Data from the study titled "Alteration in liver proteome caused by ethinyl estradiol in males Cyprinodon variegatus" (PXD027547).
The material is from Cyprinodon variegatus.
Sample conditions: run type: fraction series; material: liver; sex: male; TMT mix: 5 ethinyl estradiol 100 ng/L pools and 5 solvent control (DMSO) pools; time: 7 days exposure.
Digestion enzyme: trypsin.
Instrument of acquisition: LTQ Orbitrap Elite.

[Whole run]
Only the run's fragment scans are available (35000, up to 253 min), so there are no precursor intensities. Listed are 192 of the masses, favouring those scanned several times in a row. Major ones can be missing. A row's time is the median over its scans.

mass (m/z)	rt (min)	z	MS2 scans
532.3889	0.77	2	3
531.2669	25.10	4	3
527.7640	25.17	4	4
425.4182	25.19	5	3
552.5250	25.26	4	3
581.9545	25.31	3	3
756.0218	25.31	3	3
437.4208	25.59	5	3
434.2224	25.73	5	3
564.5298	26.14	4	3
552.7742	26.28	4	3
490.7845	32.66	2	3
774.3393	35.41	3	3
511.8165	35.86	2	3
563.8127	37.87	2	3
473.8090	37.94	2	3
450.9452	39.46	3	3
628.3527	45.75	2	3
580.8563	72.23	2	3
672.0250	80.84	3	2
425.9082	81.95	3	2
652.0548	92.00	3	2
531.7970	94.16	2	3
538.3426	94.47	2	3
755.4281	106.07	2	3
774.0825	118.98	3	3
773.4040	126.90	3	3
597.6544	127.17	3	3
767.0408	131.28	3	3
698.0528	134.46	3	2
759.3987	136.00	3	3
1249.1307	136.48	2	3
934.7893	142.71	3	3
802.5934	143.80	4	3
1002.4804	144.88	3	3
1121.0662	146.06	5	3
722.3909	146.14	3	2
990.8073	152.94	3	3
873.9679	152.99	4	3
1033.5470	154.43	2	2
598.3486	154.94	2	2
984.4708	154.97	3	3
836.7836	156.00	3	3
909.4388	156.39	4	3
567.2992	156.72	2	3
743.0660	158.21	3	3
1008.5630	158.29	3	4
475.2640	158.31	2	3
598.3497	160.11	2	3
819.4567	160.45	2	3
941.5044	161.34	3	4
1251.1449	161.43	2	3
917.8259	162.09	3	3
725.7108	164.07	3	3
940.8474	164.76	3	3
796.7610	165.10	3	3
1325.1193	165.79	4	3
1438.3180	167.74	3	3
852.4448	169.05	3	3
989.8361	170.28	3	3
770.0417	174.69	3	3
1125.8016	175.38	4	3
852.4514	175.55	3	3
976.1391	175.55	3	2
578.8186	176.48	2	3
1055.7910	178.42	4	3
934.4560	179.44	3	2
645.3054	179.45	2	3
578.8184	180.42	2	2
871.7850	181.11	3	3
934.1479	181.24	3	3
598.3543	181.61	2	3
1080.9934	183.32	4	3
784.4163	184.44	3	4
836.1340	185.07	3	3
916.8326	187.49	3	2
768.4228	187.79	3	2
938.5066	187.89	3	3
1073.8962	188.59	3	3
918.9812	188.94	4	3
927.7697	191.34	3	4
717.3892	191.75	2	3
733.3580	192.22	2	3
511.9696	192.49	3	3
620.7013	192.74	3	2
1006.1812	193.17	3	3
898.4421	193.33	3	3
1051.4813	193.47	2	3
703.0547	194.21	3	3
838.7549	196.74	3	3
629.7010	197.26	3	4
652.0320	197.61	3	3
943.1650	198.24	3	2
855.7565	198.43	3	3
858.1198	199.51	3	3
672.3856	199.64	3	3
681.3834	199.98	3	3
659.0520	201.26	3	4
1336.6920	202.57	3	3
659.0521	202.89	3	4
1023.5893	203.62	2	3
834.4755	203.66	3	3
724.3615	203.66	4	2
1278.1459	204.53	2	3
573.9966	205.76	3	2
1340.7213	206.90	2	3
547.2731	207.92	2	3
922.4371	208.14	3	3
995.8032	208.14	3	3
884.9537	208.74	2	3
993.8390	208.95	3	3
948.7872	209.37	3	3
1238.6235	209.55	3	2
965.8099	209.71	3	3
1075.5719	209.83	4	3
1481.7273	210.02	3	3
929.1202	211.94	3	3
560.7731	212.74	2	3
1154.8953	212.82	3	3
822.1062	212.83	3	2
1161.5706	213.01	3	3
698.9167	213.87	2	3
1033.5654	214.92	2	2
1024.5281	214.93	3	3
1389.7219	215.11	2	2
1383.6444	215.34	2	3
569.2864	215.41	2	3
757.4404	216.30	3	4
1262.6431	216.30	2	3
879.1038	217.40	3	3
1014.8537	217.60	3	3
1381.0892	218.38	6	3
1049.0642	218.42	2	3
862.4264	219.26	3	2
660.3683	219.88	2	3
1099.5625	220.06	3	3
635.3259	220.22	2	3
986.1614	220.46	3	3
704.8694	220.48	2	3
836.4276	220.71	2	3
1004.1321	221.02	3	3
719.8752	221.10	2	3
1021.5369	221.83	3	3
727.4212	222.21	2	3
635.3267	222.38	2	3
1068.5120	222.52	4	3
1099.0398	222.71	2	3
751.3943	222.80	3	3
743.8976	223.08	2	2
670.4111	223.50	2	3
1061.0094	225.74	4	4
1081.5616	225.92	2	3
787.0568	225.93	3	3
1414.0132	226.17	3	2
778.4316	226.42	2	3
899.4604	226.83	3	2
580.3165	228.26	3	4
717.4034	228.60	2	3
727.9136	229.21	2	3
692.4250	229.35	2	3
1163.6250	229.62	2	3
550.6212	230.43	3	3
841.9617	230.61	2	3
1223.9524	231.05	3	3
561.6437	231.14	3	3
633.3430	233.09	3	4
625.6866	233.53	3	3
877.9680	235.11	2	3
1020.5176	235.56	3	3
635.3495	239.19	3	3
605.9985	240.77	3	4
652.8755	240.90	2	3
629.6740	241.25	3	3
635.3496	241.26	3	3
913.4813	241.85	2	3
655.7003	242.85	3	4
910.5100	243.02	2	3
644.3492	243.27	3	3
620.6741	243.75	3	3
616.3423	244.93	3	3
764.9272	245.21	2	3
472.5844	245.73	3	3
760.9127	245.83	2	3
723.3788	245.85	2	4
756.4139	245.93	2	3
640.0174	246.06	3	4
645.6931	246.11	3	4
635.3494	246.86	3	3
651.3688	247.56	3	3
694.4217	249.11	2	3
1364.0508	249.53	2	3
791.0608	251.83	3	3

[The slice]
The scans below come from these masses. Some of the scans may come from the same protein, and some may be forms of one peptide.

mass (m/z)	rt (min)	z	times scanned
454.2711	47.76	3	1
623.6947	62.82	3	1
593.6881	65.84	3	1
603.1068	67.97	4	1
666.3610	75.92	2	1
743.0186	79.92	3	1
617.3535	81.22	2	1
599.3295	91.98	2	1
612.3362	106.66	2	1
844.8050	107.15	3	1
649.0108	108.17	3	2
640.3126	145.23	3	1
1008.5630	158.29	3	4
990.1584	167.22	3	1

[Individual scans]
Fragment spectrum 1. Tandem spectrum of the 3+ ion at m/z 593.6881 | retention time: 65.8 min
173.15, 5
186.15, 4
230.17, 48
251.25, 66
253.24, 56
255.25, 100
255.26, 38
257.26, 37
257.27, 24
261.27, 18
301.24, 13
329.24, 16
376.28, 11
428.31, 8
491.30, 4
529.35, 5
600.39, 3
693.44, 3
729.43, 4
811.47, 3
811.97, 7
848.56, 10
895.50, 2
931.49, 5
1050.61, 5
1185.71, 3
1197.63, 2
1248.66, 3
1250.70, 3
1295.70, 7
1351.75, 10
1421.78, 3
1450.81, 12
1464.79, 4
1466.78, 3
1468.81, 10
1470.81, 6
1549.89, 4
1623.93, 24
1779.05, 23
Peak identities: y1 +K(tmt) at 376.28, y2 +D at 491.30, y3 +K(tmt) at 848.56, y5 +SD at 1050.61, y7 +AE at 1250.70, y8 +T at 1351.75, y9 +V at 1450.81, b1 +(tmt)-V at 329.24, b2 +V at 428.31, b3 +T at 529.35, b4 +A at 600.39, b5 +E at 729.43, b7 +SD at 931.49, a1 at 301.24, precursor at 1779.05, tag ion at 230.17
Candidates: {"(tmt)-VVTAESDK(tmt)DK(tmt)": "99%"}
Source protein: Pyruvate kinase (A0A3Q2CNI3)

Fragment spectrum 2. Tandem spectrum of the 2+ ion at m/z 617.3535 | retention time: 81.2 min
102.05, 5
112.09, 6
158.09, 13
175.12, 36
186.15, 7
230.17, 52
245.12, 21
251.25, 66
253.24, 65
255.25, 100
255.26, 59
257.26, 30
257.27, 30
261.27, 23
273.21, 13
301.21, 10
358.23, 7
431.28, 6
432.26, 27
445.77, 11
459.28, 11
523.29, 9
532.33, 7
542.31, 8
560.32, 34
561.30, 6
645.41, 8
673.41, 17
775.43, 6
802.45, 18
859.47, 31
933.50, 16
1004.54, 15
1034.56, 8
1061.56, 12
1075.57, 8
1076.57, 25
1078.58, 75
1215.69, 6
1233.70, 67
Peak identities: y1 +R at 175.12, y4 +GLS at 432.26, y5 +E at 561.30, y7 +TL at 775.43, y9 +GT at 933.50, b1 +(tmt)-A at 301.21, b2 +G at 358.23, b3 +T at 459.28, b4 +T at 560.32, b5 +L at 673.41, b6 +E at 802.45, b7 +G at 859.47, y1-NH3 at 158.09, y2-NH3 at 245.12, b4-H2O at 542.31, a1 at 273.21, a3 at 431.28, a4 at 532.33, a5 at 645.41, precursor at 1233.70, imm E at 102.05, imm R-NH3 at 112.09, tag ion at 230.17
Candidates: {"(tmt)-AGTTLEGLSR": "99%"}
Source protein: Acetyl-CoA acyltransferase 1 (A0A3Q2CLQ9)

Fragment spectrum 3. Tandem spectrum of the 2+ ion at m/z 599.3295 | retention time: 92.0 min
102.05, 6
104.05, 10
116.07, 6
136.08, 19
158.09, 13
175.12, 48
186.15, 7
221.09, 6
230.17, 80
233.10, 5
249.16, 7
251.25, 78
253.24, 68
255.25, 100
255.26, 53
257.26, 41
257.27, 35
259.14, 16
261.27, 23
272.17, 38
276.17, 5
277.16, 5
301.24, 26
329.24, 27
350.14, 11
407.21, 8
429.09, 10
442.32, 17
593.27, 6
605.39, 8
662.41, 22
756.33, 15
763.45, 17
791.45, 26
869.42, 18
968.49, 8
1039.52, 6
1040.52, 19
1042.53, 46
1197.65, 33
Peak identities: y1 +R at 175.12, y2 +T at 276.17, y3 +M at 407.21, y5 +GE at 593.27, y6 +Y at 756.33, y7 +L at 869.42, b1 +(tmt)-V at 329.24, b2 +L at 442.32, b3 +Y at 605.39, b4 +G at 662.41, b5 +E at 791.45, y1-NH3 at 158.09, y2-NH3 at 259.14, a1 at 301.24, a5 at 763.45, precursor at 1197.65, int(YGE) at 350.14, imm E at 102.05, imm M at 104.05, imm Y at 136.08, tag ion at 230.17
Candidates: {"(tmt)-VLYGEMTR": "99%"}
Source protein: NADH dehydrogenase [ubiquinone] iron-sulfur protein 2, mitochondrial (A0A3Q2DY08)

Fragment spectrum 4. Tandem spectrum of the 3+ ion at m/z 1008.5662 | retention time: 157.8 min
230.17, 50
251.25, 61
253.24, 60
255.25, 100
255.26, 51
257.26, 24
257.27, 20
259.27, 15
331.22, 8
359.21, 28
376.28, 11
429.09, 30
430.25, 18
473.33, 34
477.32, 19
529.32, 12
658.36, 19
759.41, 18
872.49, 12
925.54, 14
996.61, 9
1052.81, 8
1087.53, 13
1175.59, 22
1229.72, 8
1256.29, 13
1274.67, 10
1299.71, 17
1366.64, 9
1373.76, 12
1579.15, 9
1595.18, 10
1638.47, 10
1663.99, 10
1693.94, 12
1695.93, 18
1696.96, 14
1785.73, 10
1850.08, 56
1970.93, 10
Peak identities: y1 +K(tmt) at 376.28, y2 +T at 477.32, b1 +(tmt)-E at 359.21, b2 +A at 430.25, b3 +V at 529.32, b4 +E at 658.36, b5 +T at 759.41, b6 +I at 872.49, a1 at 331.22, tag ion at 230.17
Candidates: {"(tmt)-EAVETITSDPLYYRPVAIALDTK(tmt)": "90%"}
Source protein: Pyruvate kinase (A0A3Q2CNI3)

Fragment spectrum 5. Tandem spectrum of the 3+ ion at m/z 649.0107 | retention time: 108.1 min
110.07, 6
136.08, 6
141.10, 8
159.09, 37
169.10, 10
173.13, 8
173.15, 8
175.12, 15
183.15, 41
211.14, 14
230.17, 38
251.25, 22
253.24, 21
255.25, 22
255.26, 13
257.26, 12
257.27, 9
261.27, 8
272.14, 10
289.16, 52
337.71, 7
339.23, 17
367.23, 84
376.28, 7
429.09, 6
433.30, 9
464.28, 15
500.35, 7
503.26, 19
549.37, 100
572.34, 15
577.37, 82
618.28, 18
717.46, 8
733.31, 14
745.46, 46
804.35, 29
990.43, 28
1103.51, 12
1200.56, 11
Peak identities: y1 +R at 175.12, y2 +N at 289.16, y4 +VD at 503.26, y5 +D at 618.28, y6 +D at 733.31, y7 +A at 804.35, y8 +W at 990.43, y9 +I at 1103.51, y10 +P at 1200.56, b1 +(tmt)-H at 367.23, b2 +P at 464.28, b3 +L at 577.37, b4++ +P at 337.71, b5 +A at 745.46, y2-NH3 at 272.14, a1 at 339.23, a3 at 549.37, a5 at 717.46, int(PA-CO) at 141.10, int(PA) at 169.10, int(PL-CO) at 183.15, int(PL) at 211.14, imm H at 110.07, imm W at 159.09, tag ion at 230.17
Candidates: {"(tmt)-HPLPAPIWADDVDNR": "99%"}
Source protein: Pyruvate kinase (A0A3Q2CNI3)

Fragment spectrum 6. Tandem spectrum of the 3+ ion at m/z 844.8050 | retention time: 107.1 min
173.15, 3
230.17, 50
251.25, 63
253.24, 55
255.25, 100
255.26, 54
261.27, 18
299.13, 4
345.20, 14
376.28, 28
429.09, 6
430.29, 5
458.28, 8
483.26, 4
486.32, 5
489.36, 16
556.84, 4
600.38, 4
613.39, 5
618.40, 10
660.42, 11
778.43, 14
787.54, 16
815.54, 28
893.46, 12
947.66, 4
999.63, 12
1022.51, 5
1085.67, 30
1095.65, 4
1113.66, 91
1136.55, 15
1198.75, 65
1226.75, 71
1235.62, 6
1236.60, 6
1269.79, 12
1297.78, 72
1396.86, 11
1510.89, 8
Peak identities: y1 +K(tmt) at 376.28, y2 +L at 489.36, y3 +E at 618.40, y4 +C(cam) at 778.43, y5 +D at 893.46, y7 +NE at 1136.55, y8 +V at 1235.62, b1 +(tmt)-D at 345.20, b2 +L at 458.28, b3 +K(tmt) at 815.54, b5 +PS at 999.63, b6 +N at 1113.66, b7 +L at 1226.75, b8 +A at 1297.78, b9 +V at 1396.86, b10 +N at 1510.89, b6-H2O at 1095.65, a2 at 430.29, a3 at 787.54, a6 at 1085.67, a7 at 1198.75, a8 at 1269.79, int(PSN) at 299.13, int(PSNLA) at 483.26, tag ion at 230.17
Candidates: {"(tmt)-DLK(tmt)PSNLAVNEDC(cam)ELK(tmt)": "99%"}
Source protein: mitogen-activated protein kinase (A0A3Q2DWT8)

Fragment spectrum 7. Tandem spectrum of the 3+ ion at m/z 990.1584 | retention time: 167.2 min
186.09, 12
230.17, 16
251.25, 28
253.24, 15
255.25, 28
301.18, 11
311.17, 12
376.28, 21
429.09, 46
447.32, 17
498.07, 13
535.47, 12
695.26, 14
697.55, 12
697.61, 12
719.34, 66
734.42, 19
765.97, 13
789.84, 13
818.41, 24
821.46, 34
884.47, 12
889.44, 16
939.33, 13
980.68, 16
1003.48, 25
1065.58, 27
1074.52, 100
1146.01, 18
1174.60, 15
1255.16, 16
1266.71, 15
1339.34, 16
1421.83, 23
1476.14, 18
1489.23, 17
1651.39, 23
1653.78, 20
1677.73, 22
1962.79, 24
Peak identities: y1 +K(tmt) at 376.28, y2 +A at 447.32, y5 +GET at 734.42, y6 +S at 821.46, y8 +ML at 1065.58, b5 at 719.34, b6 +V at 818.41, b7 +A at 889.44, b8 +N at 1003.48, b9 +A at 1074.52, tag ion at 230.17
Candidates: {"(tmt)-AESSDVANAVLDGADC(cam)VMLSGETAK(tmt)": "90%"}
Source protein: Pyruvate kinase (A0A3Q2CNI3)

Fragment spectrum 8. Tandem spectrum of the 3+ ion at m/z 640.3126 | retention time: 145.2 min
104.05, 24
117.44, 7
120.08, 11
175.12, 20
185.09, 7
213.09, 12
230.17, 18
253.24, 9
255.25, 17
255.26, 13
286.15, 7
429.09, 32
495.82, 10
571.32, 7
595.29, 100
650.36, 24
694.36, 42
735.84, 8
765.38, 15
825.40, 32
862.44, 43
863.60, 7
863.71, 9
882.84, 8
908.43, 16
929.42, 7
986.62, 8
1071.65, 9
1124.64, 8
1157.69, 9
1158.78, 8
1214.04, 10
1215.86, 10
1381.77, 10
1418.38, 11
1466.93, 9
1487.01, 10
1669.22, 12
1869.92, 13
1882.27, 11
Peak identities: y1 +R at 175.12, y5 at 650.36, y6 +D at 765.38, y7 +P at 862.44, b3 +(tmt)-YSD at 595.29, b4 +V at 694.36, b5 +M at 825.40, y2-NH3 at 286.15, b6-H2O at 908.43, int(PD-CO) at 185.09, int(PD) at 213.09, imm M at 104.05, imm F at 120.08, tag ion at 230.17
Candidates: {"(tmt)-YSDVMTMPDSFIQR": "99%"}
Source protein: Pyruvate kinase (A0A3Q2CNI3)

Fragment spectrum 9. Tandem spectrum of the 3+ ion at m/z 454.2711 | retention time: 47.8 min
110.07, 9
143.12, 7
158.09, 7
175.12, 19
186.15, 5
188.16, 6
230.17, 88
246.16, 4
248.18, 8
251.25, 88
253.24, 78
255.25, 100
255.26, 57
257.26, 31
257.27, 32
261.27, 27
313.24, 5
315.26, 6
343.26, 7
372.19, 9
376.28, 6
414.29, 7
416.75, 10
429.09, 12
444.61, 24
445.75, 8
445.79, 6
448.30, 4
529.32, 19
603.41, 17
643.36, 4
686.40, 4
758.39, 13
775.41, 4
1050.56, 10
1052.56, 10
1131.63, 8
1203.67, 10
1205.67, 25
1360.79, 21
Peak identities: y1 +R at 175.12, y2 +A at 246.16, y3 +K(tmt) at 603.41, y5++ +ND at 416.75, b1 +(tmt)-L at 343.26, b2 +A at 414.29, b3 +D at 529.32, b4 +N at 643.36, b5 +D at 758.39, y1-NH3 at 158.09, a1 at 315.26, precursor at 1360.79, tag ion at 230.17
Candidates: {"(tmt)-LADNDK(tmt)AR": "90%"}
Source protein: Acetyl-CoA acyltransferase 1 (A0A3Q2CLQ9)

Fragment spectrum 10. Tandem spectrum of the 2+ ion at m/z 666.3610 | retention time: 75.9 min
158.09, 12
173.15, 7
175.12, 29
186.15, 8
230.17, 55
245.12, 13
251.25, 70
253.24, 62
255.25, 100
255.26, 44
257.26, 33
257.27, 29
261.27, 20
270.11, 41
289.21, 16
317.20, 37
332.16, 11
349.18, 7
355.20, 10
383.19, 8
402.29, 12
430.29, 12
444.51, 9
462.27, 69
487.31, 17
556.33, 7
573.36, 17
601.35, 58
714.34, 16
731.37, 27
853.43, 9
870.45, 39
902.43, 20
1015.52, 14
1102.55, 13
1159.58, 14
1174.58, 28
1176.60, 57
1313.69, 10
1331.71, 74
Peak identities: y1 +R at 175.12, y3 +SS at 349.18, y4 +L at 462.27, y7 +PGD at 731.37, y9 +GN at 902.43, y10 +I at 1015.52, b1 +(tmt)-S at 317.20, b2 +I at 430.29, b3 +G at 487.31, b4 +N at 601.35, b7 +PGD at 870.45, y1-NH3 at 158.09, y2-NH3 at 245.12, y3-NH3 at 332.16, y7-NH3 at 714.34, b7-NH3 at 853.43, a1 at 289.21, a2 at 402.29, a4 at 573.36, precursor at 1331.71, int(PGD) at 270.11, int(PGDL) at 383.19, tag ion at 230.17
Candidates: {"(tmt)-SIGNPGDLSSR": "99%"}
Source protein: Acetyl-CoA acyltransferase 1 (A0A3Q2CLQ9)

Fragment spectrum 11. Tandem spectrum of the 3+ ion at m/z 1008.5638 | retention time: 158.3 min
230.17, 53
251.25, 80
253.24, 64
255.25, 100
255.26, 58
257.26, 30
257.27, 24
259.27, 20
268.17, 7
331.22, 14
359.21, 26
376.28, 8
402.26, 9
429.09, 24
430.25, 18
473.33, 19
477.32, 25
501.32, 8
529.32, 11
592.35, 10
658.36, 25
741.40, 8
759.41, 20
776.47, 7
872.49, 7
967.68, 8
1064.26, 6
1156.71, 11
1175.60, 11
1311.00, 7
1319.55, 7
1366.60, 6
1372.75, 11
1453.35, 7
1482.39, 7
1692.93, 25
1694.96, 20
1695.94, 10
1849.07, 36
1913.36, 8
Same precursor as scan 4 and at about the same time. Shared peaks include scan 4's b1, b2, b3, b4, b5, b6, y1 and y2.
Peak identities: y1 +K(tmt) at 376.28, y2 +T at 477.32, y3 +D at 592.35, y5 +AL at 776.47, y9 at 1156.71, y14 at 1849.07, b1 +(tmt)-E at 359.21, b2 +A at 430.25, b3 +V at 529.32, b4 +E at 658.36, b5 +T at 759.41, b6 +I at 872.49, b9 +TSD at 1175.60, b5-H2O at 741.40, a1 at 331.22, a2 at 402.26, a3 at 501.32, int(PVA) at 268.17, tag ion at 230.17
Candidates: {"(tmt)-EAVETITSDPLYYRPVAIALDTK(tmt)": "99%"}
Source protein: Pyruvate kinase (A0A3Q2CNI3)

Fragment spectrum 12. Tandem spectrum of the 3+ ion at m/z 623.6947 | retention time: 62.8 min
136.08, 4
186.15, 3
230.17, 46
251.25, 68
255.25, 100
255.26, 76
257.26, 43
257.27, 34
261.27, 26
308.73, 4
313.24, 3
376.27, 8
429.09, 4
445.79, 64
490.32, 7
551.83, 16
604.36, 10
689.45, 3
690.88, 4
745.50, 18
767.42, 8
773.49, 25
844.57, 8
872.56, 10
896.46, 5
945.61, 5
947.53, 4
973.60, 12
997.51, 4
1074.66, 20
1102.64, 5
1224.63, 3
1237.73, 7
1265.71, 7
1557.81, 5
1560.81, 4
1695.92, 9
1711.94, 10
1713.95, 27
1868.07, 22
Peak identities: y1 +K(tmt) at 376.27, y2 +N at 490.32, y3 +N at 604.36, y4 +Y at 767.42, y5 +E at 896.46, y6 +T at 997.51, b3 +(tmt)-GK(tmt)E at 773.49, b4 +V at 872.56, b5 +T at 973.60, b6 +E at 1102.64, b6++ at 551.83, b7 +Y at 1265.71, a3 at 745.50, a4 at 844.57, a5 at 945.61, a6 at 1074.66, imm Y at 136.08, tag ion at 230.17
Candidates: {"(tmt)-GK(tmt)EVTEYNNK(tmt)": "99%"}
Source protein: Prostaglandin E synthase 2-like (A0A3Q2EJQ8)

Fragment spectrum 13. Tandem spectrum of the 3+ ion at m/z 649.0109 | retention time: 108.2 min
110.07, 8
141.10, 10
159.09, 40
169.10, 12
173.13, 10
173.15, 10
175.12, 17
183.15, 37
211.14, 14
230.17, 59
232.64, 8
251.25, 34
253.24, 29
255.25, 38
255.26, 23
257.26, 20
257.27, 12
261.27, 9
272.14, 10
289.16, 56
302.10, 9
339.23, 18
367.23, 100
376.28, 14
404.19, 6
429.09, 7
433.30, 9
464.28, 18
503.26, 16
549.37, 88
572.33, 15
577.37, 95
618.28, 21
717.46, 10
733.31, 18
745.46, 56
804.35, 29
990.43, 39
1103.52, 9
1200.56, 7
Same precursor as scan 5 and at about the same time. The peaks in common include scan 5's y2, y4, y5, y6, y7, y8, y9 and y10.
Peak identities: y1 +R at 175.12, y2 +N at 289.16, y3 +D at 404.19, y4 +V at 503.26, y5 +D at 618.28, y6 +D at 733.31, y7 +A at 804.35, y8 +W at 990.43, y9 +I at 1103.52, y10 +P at 1200.56, b1 +(tmt)-H at 367.23, b2 +P at 464.28, b2++ at 232.64, b3 +L at 577.37, b5 +PA at 745.46, y2-NH3 at 272.14, a1 at 339.23, a3 at 549.37, a5 at 717.46, int(PA-CO) at 141.10, int(PA) at 169.10, int(PL-CO) at 183.15, int(PL) at 211.14, int(ADD) at 302.10, imm H at 110.07, imm W at 159.09, tag ion at 230.17
Candidates: {"(tmt)-HPLPAPIWADDVDNR": "99%"}
Source protein: Pyruvate kinase (A0A3Q2CNI3)

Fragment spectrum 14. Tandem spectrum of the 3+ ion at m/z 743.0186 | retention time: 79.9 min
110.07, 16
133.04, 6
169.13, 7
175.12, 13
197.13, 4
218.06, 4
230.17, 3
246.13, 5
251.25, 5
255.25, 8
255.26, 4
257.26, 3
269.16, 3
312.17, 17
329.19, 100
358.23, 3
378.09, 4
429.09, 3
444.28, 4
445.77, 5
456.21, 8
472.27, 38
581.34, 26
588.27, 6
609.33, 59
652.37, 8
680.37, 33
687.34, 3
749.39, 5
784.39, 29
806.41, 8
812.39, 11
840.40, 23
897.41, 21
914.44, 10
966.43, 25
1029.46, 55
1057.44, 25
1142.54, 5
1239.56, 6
Peak identities: y1 +R at 175.12, y3 +PG at 329.19, y6 +SGD at 588.27, y7 +V at 687.34, y8 +P at 784.39, b2 +(tmt)-GA at 358.23, b3 +N at 472.27, b4 +H at 609.33, b5 +A at 680.37, b6 +C(cam) at 840.40, b8 +GC(cam) at 1057.44, y3-NH3 at 312.17, a3 at 444.28, a4 at 581.34, a5 at 652.37, a8 at 1029.46, int(PV-CO) at 169.13, int(PV) at 197.13, int(C(cam)G) at 218.06, int(C(cam)GC(cam)) at 378.09, int(PVSGD) at 456.21, imm H at 110.07, imm C(cam) at 133.04, tag ion at 230.17
Candidates: {"(tmt)-GANHAC(cam)GC(cam)IC(cam)IPVSGDPGR": "99%"}
Source protein: StAR related lipid transfer domain containing 5 (A0A3Q2GLW4)

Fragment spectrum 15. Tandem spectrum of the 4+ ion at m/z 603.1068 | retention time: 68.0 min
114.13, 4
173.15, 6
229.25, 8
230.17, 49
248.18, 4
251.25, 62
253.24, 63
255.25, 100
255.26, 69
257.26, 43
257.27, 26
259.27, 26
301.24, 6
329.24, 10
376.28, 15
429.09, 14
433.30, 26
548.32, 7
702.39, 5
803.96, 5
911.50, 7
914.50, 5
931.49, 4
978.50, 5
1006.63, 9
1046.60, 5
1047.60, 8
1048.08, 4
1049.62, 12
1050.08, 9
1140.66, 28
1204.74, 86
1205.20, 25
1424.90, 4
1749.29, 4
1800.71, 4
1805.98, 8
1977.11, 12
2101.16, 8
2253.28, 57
Relative to scan 1, this peptide measures about 630.36 Da heavier. Recurring here: that scan's b1, b7 and y1.
Peak identities: y1 +K(tmt) at 376.28, y2 +G at 433.30, y3 +D at 548.32, y5 +K(tmt)T at 1006.63, b1 +(tmt)-V at 329.24, b7 at 931.49, b9++ +K(tmt)D at 702.39, b12 +K(tmt)TD at 1977.11, a1 at 301.24, precursor++ at 1205.20, tag ion at 230.17
Candidates: {"(tmt)-VVTAESDK(tmt)DK(tmt)TDGK(tmt)": "90%"}
Source protein: Pyruvate kinase (A0A3Q2CNI3)

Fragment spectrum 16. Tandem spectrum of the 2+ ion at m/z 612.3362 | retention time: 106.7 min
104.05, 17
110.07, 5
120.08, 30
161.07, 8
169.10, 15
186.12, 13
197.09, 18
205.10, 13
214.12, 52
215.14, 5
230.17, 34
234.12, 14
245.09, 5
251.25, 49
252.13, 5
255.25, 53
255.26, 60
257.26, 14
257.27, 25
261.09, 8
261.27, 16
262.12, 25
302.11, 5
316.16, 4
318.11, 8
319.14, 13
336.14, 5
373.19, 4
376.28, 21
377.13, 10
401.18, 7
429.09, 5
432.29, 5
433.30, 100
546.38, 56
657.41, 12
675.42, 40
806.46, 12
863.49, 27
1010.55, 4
Peak identities: y1 +K(tmt) at 376.28, y2 +G at 433.30, y3 +I at 546.38, y4 +E at 675.42, y5 +M at 806.46, y6 +G at 863.49, y7 +F at 1010.55, b2 +VN at 214.12, y4-H2O at 657.41, b2-NH3 at 197.09, b4-NH3 at 401.18, a2 at 186.12, int(FG) at 205.10, int(NF-CO) at 234.12, int(ME) at 261.09, int(NF) at 262.12, int(GME) at 318.11, int(NFG) at 319.14, int(FGM) at 336.14, imm M at 104.05, imm F at 120.08, tag ion at 230.17
Candidates: {"VNFGMEIGK(tmt)": "99%"}
Source protein: Pyruvate kinase (A0A3Q2CNI3)

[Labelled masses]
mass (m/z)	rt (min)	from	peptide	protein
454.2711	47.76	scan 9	(tmt)-LADNDK(tmt)AR	Acetyl-CoA acyltransferase 1 (A0A3Q2CLQ9)
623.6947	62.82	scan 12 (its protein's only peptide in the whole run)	(tmt)-GK(tmt)EVTEYNNK(tmt)	Prostaglandin E synthase 2-like (A0A3Q2EJQ8) (rests on one peptide)
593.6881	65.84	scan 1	(tmt)-VVTAESDK(tmt)DK(tmt)	Pyruvate kinase (A0A3Q2CNI3)
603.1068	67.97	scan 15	(tmt)-VVTAESDK(tmt)DK(tmt)TDGK(tmt)	Pyruvate kinase (A0A3Q2CNI3)
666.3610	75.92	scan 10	(tmt)-SIGNPGDLSSR	Acetyl-CoA acyltransferase 1 (A0A3Q2CLQ9)
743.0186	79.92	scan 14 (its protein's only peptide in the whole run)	(tmt)-GANHAC(cam)GC(cam)IC(cam)IPVSGDPGR	StAR related lipid transfer domain containing 5 (A0A3Q2GLW4) (rests on one peptide)
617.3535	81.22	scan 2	(tmt)-AGTTLEGLSR	Acetyl-CoA acyltransferase 1 (A0A3Q2CLQ9)
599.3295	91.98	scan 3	(tmt)-VLYGEMTR	NADH dehydrogenase [ubiquinone] iron-sulfur protein 2, mitochondrial (A0A3Q2DY08)
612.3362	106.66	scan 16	VNFGMEIGK(tmt)	Pyruvate kinase (A0A3Q2CNI3)
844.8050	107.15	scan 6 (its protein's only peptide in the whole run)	(tmt)-DLK(tmt)PSNLAVNEDC(cam)ELK(tmt)	mitogen-activated protein kinase (A0A3Q2DWT8) (rests on one peptide)
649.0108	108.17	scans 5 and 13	(tmt)-HPLPAPIWADDVDNR	Pyruvate kinase (A0A3Q2CNI3)
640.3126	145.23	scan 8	(tmt)-YSDVMTMPDSFIQR	Pyruvate kinase (A0A3Q2CNI3)
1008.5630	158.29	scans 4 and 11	(tmt)-EAVETITSDPLYYRPVAIALDTK(tmt)	Pyruvate kinase (A0A3Q2CNI3)
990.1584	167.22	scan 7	(tmt)-AESSDVANAVLDGADC(cam)VMLSGETAK(tmt)	Pyruvate kinase (A0A3Q2CNI3)

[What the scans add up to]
- Scans 1, 4, 5, 7, 8, 11, 13, 15 and 16: 7 peptides of Pyruvate kinase (A0A3Q2CNI3). These scans cover residues 14-27, 105-127, 154-167, 356-380 and 488-511 of its 544 residues.
- Scans 2, 9 and 10: 3 peptides of Acetyl-CoA acyltransferase 1 (A0A3Q2CLQ9). These scans cover residues 158-176 and 251-260 of its 425 residues.